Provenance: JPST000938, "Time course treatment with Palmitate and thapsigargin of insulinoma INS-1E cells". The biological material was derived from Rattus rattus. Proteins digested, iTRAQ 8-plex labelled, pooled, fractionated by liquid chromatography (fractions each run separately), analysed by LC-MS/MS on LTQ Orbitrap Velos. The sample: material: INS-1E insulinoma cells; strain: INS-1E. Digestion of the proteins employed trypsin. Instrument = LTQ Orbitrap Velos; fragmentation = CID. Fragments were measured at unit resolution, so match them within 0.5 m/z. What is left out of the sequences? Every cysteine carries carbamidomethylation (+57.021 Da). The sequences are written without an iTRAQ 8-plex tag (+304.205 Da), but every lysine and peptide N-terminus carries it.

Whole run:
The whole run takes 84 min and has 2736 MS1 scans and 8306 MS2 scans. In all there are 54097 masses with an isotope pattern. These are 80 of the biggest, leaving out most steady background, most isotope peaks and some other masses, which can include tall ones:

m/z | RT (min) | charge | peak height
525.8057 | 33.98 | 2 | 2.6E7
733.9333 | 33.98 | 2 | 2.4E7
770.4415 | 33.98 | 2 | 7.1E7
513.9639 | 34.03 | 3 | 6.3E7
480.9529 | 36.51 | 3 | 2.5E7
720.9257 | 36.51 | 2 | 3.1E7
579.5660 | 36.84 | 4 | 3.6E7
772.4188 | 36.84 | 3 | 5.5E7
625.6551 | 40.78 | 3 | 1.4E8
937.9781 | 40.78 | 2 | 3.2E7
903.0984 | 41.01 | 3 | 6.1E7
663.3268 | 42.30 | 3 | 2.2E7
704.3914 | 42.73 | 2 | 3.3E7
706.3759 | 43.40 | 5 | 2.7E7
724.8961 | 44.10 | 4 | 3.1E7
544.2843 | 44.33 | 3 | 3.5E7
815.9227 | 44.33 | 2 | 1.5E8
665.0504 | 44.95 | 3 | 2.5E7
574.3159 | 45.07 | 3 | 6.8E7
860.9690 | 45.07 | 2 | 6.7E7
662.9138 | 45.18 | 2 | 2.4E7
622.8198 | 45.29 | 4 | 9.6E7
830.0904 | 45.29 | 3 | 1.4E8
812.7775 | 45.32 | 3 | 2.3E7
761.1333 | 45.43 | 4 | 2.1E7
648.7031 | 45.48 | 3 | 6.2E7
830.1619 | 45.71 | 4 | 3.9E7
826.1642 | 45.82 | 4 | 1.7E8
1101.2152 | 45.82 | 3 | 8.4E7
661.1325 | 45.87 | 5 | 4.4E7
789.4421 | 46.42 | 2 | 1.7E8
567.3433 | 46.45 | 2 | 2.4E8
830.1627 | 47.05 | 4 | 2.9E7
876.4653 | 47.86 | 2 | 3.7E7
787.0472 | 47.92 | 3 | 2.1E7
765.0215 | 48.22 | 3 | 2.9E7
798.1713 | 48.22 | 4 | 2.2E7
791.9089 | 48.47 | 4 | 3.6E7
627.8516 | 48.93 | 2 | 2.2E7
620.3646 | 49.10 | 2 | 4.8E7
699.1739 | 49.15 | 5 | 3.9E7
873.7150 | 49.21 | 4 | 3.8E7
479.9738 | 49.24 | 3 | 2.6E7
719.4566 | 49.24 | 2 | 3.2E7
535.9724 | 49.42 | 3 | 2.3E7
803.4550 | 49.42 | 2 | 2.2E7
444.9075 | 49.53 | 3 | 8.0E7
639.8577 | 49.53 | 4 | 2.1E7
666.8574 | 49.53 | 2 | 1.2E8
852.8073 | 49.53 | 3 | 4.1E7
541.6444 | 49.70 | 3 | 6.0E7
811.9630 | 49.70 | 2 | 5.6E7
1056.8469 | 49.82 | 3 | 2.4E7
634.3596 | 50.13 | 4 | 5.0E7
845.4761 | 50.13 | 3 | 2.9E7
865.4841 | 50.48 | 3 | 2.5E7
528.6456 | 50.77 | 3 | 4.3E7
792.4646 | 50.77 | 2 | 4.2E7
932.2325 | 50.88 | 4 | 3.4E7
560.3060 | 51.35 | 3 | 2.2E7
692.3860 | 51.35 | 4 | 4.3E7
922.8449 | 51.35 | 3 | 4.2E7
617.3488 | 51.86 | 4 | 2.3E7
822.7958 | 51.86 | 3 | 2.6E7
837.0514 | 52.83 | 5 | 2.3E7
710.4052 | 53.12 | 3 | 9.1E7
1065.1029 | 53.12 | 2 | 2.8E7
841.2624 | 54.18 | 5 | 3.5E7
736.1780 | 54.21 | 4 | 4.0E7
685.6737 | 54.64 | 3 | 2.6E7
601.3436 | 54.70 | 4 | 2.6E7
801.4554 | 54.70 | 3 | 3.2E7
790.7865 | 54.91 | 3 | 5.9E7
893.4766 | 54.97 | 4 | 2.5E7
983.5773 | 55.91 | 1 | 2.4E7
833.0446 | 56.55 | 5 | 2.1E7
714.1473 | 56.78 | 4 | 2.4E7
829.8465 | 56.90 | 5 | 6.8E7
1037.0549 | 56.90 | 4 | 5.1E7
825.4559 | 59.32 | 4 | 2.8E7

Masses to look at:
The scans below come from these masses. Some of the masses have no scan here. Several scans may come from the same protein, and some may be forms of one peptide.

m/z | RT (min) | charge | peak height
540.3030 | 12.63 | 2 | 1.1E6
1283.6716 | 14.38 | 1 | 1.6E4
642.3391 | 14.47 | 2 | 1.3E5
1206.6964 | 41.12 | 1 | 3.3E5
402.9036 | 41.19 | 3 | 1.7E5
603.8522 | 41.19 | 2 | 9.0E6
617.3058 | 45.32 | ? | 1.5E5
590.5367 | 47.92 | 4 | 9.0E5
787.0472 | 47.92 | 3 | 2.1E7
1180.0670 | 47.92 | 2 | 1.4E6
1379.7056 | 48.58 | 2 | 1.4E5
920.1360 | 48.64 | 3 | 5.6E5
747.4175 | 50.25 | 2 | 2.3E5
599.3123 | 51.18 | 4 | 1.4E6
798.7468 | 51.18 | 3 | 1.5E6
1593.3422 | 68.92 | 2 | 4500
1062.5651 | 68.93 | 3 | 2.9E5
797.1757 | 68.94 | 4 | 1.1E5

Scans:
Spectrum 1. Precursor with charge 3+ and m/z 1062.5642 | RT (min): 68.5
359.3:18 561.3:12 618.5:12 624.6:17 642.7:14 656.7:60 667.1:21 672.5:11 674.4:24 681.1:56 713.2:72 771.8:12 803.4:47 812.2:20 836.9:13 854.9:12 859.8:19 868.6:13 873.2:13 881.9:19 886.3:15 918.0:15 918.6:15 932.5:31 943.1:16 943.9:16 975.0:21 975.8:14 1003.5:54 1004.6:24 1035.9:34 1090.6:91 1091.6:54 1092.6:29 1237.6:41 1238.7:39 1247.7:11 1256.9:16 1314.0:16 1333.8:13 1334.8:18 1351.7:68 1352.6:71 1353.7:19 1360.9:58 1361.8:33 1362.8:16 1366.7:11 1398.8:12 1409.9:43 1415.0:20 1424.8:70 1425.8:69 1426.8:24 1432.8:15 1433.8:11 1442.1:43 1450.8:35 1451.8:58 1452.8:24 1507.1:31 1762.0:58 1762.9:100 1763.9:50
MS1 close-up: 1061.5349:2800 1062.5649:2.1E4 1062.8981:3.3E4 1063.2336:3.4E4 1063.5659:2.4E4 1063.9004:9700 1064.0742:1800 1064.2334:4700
Peak annotations:
  359.3 y3 +AIR
  561.3 y5 +SD
  674.4 y6 +I
  803.4 y7 +E
  932.5 y8 +E
  1003.5 y9 +A
  1090.6 y10 +S
  1237.6 y11 +F
  1351.7 y12 +N
  1450.8 y13 +V
  1762.0 y16 +PTI
  881.9 y16(2+)
  618.5 b3 +SII
  656.7 b8(2+)
  1424.8 b9 +I
  713.2 b9(2+)
  812.2 b11(2+) +PT
  868.6 b12(2+) +I
  918.0 b13(2+) +V
  975.0 b14(2+) +N
  1256.9 b19(2+)
  1247.7 b19-H2O(2+)
  1004.6 y9 iso1
  1091.6 y10 iso1
  1238.7 y11 iso1
  1352.6 y12 iso1
  1425.8 b9 iso1
Leading candidate: SIIM(ox)RENFIPTIVNFSAEEISDAIR
Match confidence: confident
Runners-up: none

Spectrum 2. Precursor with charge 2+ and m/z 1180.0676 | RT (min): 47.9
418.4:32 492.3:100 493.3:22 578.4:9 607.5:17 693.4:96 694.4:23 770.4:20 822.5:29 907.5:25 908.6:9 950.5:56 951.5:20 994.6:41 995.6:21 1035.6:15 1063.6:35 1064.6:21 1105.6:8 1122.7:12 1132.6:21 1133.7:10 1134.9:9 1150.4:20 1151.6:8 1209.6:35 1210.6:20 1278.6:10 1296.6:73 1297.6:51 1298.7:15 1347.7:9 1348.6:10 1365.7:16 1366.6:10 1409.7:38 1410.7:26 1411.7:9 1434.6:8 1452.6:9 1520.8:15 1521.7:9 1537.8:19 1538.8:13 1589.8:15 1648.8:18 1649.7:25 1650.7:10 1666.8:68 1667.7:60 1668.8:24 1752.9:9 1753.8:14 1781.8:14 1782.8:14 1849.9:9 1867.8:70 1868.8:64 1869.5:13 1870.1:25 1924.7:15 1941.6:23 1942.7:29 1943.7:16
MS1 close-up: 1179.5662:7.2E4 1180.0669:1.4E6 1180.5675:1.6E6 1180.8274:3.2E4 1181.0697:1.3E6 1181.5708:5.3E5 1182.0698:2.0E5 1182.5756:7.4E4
Peak annotations:
  492.3 y4
  607.5 y5 +D
  770.4 y6 +Y
  907.5 y7 +H
  994.6 y8 +S
  1209.6 y10 +SQ
  1296.6 y11 +S
  1409.7 y12 +L
  1537.8 y13 +Q
  1666.8 y14 +E
  1781.8 y15 +D
  418.4 b1 +L
  578.4 b2 +C
  693.4 b3 +D
  822.5 b4 +E
  950.5 b5 +Q
  1063.6 b6 +L
  1150.4 b7 +S
  1365.7 b9 +SQ
  1452.6 b10 +S
  1589.8 b11 +H
  1752.9 b12 +Y
  1867.8 b13 +D
  1105.6 y9-NH3
  1278.6 y11-H2O
  1520.8 y13-NH3
  1648.8 y14-H2O
  1649.7 y14-NH3
  1132.6 b7-H2O
  1347.7 b9-H2O
  1348.6 b9-NH3
  1434.6 b10-H2O
  1849.9 b13-H2O
  1035.6 a6
  1122.7 y9 or a7
  493.3 y4 iso1
  694.4 b3 iso1
  908.6 y7 iso1
  951.5 b5 iso1
  995.6 y8 iso1
  1064.6 b6 iso1
  1210.6 y10 iso1
  1297.6 y11 iso1
  1366.6 b9 iso1
  1410.7 y12 iso1
  1521.7 y13-NH3 iso1
  1538.8 y13 iso1
  1650.7 y14-NH3 iso1
  1667.7 y14 iso1
  1782.8 y15 iso1
  1868.8 b13 iso1
Leading candidate: LCDEQLSSQSHYDFGLR
Match confidence: confident
Runners-up: none

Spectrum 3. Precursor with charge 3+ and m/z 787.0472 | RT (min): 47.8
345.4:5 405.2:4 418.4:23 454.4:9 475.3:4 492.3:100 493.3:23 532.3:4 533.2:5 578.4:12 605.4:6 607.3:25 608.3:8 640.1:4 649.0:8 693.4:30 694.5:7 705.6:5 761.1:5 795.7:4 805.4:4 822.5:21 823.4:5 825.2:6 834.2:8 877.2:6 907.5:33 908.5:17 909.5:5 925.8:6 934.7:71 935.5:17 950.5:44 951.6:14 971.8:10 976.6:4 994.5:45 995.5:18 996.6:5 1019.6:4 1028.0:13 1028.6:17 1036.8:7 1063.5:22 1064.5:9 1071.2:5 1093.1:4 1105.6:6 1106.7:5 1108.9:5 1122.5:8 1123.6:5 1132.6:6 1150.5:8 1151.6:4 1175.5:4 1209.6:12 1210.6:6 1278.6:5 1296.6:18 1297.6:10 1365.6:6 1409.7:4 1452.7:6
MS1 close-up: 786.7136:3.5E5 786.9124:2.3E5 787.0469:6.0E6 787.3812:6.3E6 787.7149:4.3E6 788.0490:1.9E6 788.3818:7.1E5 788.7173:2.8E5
The same neutral mass as scan 2, at another charge and at about the same time. Recurring here: that scan's b10, y4, y5, y7, y8, y10, y11 and y12.
Peak annotations:
  345.4 y3 +GLR
  492.3 y4 +F
  607.3 y5 +D
  907.5 y7 +HY
  454.4 y7(2+)
  994.5 y8 +S
  1122.5 y9 +Q
  1209.6 y10 +S
  605.4 y10(2+)
  1296.6 y11 +S
  649.0 y11(2+)
  1409.7 y12 +L
  705.6 y12(2+)
  834.2 y14(2+) +EQ
  971.8 y16(2+) +CD
  418.4 b1 +L
  578.4 b2 +C
  693.4 b3 +D
  822.5 b4 +E
  950.5 b5 +Q
  1063.5 b6 +L
  1150.5 b7 +S
  1365.6 b9 +SQ
  1452.7 b10 +S
  934.7 b13(2+) +HYD
  1093.1 b16(2+) +FGL
  475.3 y4-NH3
  1278.6 y11-H2O
  1132.6 b7-H2O
  493.3 y4 iso1
  608.3 y5 iso1
  694.5 b3 iso1
  823.4 b4 iso1
  908.5 y7 iso1
  951.6 b5 iso1
  995.5 y8 iso1
  1064.5 b6 iso1
  1123.6 y9 iso1
  1151.6 b7 iso1
  1210.6 y10 iso1
  1297.6 y11 iso1
Leading candidate: LCDEQLSSQSHYDFGLR
Match confidence: confident
Runners-up: none

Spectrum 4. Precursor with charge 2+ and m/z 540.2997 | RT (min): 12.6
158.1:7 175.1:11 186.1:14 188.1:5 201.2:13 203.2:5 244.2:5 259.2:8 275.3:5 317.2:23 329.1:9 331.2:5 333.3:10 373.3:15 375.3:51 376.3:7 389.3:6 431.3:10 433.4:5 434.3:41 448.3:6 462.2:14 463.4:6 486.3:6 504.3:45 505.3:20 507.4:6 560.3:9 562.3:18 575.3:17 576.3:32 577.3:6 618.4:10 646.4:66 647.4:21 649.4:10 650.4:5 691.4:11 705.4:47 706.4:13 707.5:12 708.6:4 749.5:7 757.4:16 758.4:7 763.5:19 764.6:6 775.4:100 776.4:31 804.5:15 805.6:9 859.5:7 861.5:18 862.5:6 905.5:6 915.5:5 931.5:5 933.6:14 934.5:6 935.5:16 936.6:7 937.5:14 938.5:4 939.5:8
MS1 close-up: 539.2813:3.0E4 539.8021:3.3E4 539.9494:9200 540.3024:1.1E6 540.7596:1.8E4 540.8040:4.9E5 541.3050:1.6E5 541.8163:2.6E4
Peak annotations:
  175.1 y1 +R
  375.3 y3 +VT
  504.3 y4 +E
  575.3 y5 +A
  646.4 y6 +A
  434.3 b1 +E
  576.3 b3 +AA
  705.4 b4 +E
  804.5 b5 +V
  905.5 b6 +T
  158.1 y1-NH3
  259.2 y2-NH3
  486.3 y4-H2O
  376.3 y3 iso1
  577.3 b3 iso1
  647.4 y6 iso1
  706.4 b4 iso1
  805.6 b5 iso1
Leading candidate: EAAEVTR
Match confidence: fairly confident
Runners-up: none

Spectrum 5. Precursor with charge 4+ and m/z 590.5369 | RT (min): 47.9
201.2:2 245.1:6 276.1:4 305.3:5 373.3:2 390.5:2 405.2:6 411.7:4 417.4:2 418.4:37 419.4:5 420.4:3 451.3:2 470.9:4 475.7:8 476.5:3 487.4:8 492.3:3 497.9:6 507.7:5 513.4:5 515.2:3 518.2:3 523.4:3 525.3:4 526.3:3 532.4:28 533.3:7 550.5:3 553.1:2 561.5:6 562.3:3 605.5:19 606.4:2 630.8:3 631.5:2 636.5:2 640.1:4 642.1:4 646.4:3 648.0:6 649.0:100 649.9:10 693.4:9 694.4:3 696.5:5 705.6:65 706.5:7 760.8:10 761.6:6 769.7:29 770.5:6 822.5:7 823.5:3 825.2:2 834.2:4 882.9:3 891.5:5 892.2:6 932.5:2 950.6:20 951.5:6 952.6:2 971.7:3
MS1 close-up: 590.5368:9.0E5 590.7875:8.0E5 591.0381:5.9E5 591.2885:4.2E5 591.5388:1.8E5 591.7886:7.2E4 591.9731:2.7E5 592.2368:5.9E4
Same neutral mass as scan 3, at another charge and at about the same time. Shared peaks include scan 3's b1, b3, b4, b5, y4, y10(2+), y11(2+) and y12(2+).
Peak annotations:
  492.3 y4
  497.9 y8(2+)
  605.5 y10(2+) +SQ
  649.0 y11(2+) +S
  705.6 y12(2+) +L
  769.7 y13(2+) +Q
  891.5 y15(2+) +DE
  418.4 b1 +L
  693.4 b3 +CD
  822.5 b4 +E
  950.6 b5 +Q
  532.4 b6(2+) +L
  932.5 b5-H2O
  760.8 y13-H2O(2+) or y13-NH3(2+)
  419.4 b1 iso1
  694.4 b3 iso1
  823.5 b4 iso1
  951.5 b5 iso1
Leading candidate: LCDEQLSSQSHYDFGLR
Match confidence: confident
Runners-up: none

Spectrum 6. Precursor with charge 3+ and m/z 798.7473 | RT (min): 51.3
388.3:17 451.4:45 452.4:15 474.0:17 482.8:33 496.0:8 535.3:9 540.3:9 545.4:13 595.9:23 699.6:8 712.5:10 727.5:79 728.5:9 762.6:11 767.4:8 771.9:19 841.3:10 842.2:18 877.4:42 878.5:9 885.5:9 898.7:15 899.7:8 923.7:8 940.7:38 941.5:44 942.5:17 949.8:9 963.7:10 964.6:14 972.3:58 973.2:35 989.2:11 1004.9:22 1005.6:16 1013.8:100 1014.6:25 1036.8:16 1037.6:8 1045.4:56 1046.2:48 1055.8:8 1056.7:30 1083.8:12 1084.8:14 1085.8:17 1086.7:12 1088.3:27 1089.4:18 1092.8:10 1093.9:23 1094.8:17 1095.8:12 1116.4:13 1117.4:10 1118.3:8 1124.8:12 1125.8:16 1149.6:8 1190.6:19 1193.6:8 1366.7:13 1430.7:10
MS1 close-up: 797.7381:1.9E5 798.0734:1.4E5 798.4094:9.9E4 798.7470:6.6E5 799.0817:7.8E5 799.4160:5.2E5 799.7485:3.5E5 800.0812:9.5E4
Peak annotations:
  451.4 y1 +K
  964.6 y5
  482.8 y5(2+)
  540.3 y6(2+) +D
  1193.6 y7 +N
  727.5 y9(2+) +FL
  842.2 y11(2+) +ND
  898.7 y12(2+) +L
  712.5 b3 +M(ox)FL
  941.5 b5 +ND
  1430.7 b9
  923.7 b5-H2O
  972.3 y13(2+) or b13(2+)
  942.5 b5 iso1
Leading candidate: M(ox)FLNDFLNDQNRDK
Match confidence: confident
Runners-up: none

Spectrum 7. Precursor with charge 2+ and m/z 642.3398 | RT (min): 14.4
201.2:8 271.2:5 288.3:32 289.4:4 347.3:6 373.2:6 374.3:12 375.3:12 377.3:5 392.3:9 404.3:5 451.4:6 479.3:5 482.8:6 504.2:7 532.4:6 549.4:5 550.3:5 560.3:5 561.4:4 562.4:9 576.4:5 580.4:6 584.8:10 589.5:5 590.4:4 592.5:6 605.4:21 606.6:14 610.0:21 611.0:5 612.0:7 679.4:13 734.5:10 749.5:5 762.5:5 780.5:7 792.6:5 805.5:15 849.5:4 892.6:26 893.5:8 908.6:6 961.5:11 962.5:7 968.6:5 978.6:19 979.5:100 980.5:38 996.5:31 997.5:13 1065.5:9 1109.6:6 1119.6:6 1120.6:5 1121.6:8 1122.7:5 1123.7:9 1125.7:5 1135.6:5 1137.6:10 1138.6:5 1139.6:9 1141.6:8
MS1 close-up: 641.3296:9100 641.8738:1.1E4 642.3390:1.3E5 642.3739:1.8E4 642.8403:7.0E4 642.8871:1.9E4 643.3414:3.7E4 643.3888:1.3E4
Peak annotations:
  288.3 y2 +LR
  605.4 y5 +TSE
  734.5 y6 +E
  805.5 y7 +A
  892.6 y8 +S
  392.3 b1 +S
  479.3 b2 +S
  679.4 b4 +AE
  780.5 b5 +T
  996.5 b7 +SE
  1109.6 b8 +L
  271.2 y2-NH3
  532.4 b3-H2O
  762.5 b5-H2O
  849.5 b6-H2O
  978.6 b7-H2O
  451.4 a2
  968.6 a7
  893.5 y8 iso1
  997.5 b7 iso1
Leading candidate: SSAETSELR
Match confidence: confident
Runners-up: none

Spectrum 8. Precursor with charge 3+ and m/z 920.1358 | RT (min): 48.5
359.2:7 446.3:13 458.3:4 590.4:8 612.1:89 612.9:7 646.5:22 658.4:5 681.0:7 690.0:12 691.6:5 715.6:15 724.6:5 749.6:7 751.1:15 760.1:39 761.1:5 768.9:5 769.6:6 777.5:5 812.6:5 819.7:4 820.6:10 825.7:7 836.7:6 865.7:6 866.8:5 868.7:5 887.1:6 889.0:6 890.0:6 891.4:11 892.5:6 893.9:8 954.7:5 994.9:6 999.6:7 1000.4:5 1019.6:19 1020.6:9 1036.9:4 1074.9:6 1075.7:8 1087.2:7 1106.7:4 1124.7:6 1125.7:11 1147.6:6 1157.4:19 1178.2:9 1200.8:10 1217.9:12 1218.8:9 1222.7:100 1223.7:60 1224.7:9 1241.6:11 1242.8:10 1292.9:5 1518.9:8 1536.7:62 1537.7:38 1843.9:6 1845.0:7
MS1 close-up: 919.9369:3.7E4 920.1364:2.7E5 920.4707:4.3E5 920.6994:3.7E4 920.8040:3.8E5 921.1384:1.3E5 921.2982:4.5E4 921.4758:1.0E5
Peak annotations:
  359.2 y3 +PSR
  446.3 y4 +S
  658.4 y6 +VL
  458.3 y8(2+) +PC
  1125.7 y10 +PL
  1222.7 y11 +P
  612.1 y11(2+)
  590.4 b3 +EGV
  691.6 b4 +T
  820.6 b5 +E
  891.4 b6 +A
  1019.6 b8 +GA
  1106.7 b9 +S
  646.5 b11(2+) +QG
  690.0 b12(2+) +S
  1536.7 b14 +SA
  768.9 b14(2+)
  1843.9 b17 +PPL
  1157.4 b21(2+)
  1200.8 b22(2+) +S
  1292.9 b24(2+) +PS
  1217.9 b10-NH3
  681.0 b12-H2O(2+)
  724.6 b13-H2O(2+)
  1518.9 b14-H2O
  760.1 b14-H2O(2+)
  892.5 b6 iso1
  1020.6 b8 iso1
  1218.8 b10-NH3 iso1
  1223.7 y11 iso1
  1537.7 b14 iso1
  1845.0 b17 iso1
Leading candidate: EGVTEAGASQGSSAPPLPCVLSPSR
Match confidence: confident
Runners-up: none

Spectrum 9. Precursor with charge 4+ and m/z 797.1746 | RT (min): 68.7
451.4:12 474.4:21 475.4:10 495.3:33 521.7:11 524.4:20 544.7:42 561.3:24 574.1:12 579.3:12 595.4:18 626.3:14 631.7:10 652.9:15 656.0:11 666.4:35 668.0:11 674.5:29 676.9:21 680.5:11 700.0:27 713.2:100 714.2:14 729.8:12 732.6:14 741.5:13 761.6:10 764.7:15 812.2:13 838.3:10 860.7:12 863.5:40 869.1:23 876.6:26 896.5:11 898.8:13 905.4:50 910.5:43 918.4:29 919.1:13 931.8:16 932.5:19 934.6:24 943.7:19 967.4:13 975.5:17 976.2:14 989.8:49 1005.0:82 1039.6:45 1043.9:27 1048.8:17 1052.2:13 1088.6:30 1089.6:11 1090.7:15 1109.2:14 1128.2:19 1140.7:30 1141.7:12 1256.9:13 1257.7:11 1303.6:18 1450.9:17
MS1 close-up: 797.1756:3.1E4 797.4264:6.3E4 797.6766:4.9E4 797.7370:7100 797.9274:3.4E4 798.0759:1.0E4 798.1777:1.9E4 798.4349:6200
Same neutral mass as scan 1, in a different charge state and at about the same time. Recurring here: scan 1's b13(2+), b14(2+), b19(2+), y5, y6, y8, y10 and y13.
Peak annotations:
  474.4 y4
  561.3 y5 +S
  674.5 y6 +I
  932.5 y8 +EE
  1090.7 y10 +SA
  1450.9 y13 +VNF
  713.2 b9(2+)
  761.6 b10(2+) +P
  812.2 b11(2+) +T
  918.4 b13(2+) +IV
  975.5 b14(2+) +N
  1048.8 b15(2+) +F
  1256.9 b19(2+)
  1039.6 b15-H2O(2+)
Leading candidate: SIIM(ox)RENFIPTIVNFSAEEISDAIR
Match confidence: confident
Runners-up: none

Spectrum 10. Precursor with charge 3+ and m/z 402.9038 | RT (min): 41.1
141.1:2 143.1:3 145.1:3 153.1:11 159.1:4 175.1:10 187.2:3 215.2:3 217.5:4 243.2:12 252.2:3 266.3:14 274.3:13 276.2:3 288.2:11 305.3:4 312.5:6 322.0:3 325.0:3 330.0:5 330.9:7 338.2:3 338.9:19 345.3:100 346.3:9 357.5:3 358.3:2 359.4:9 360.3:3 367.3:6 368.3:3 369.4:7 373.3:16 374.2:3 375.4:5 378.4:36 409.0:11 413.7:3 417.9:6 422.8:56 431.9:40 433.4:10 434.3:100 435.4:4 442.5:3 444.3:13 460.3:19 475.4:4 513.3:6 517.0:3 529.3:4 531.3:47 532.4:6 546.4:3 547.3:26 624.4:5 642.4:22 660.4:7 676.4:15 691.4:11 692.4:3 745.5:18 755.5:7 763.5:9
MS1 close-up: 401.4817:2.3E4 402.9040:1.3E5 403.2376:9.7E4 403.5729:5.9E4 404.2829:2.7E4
Peak annotations:
  175.1 y1 +R
  288.2 y2 +I
  345.3 y3 +G
  444.3 y4 +V
  531.3 y5 +S
  266.3 y5(2+)
  660.4 y6 +E
  330.9 y6(2+)
  434.3 b1 +E
  547.3 b2 +L
  274.3 b2(2+)
  676.4 b3 +E
  338.9 b3(2+)
  763.5 b4 +S
  431.9 b5(2+) +V
  460.3 b6(2+) +G
  642.4 y6-H2O
  378.4 y7-H2O(2+)
  529.3 b2-H2O
  745.5 b4-H2O
  373.3 b4-H2O(2+)
  422.8 b5-H2O(2+)
  435.4 b1 iso1
  532.4 y5 iso1
Leading candidate: ELESVGIR
Match confidence: confident
Runners-up: none

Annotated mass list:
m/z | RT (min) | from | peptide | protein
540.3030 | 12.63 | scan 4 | EAAEVTR | Dync1h1
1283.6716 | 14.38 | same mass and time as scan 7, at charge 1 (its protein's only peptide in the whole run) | SSAETSELR | N4bp1 (rests on one peptide)
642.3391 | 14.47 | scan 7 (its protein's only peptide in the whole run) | SSAETSELR | N4bp1 (rests on one peptide)
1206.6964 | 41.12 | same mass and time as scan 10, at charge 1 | ELESVGIR | Drg2
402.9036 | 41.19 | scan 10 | ELESVGIR | Drg2
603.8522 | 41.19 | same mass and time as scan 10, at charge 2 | ELESVGIR | Drg2
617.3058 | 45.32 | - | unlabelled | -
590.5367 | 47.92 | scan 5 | LCDEQLSSQSHYDFGLR | Dync1h1
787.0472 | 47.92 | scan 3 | LCDEQLSSQSHYDFGLR | Dync1h1
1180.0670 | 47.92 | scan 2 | LCDEQLSSQSHYDFGLR | Dync1h1
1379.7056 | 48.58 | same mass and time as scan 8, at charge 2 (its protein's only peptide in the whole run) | EGVTEAGASQGSSAPPLPCVLSPSR | Arfip1 (rests on one peptide)
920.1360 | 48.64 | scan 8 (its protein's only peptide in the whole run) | EGVTEAGASQGSSAPPLPCVLSPSR | Arfip1 (rests on one peptide)
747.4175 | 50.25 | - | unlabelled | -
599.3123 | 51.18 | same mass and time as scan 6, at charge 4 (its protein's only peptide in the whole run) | M(ox)FLNDFLNDQNRDK | Hmgcs1 (rests on one peptide)
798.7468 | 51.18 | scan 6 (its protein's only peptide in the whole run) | M(ox)FLNDFLNDQNRDK | Hmgcs1 (rests on one peptide)
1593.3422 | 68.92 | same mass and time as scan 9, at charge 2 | SIIM(ox)RENFIPTIVNFSAEEISDAIR | Dync1h1
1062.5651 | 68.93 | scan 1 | SIIM(ox)RENFIPTIVNFSAEEISDAIR | Dync1h1
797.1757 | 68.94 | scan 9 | SIIM(ox)RENFIPTIVNFSAEEISDAIR | Dync1h1

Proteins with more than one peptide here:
- Scans 1, 2, 3, 4, 5 and 9: 3 peptides of Cytoplasmic dynein 1 heavy chain 1 (Dync1h1, P38650, Rattus norvegicus). These scans cover residues 2073-2089, 3338-3362 and 3774-3780 of its 4644 residues.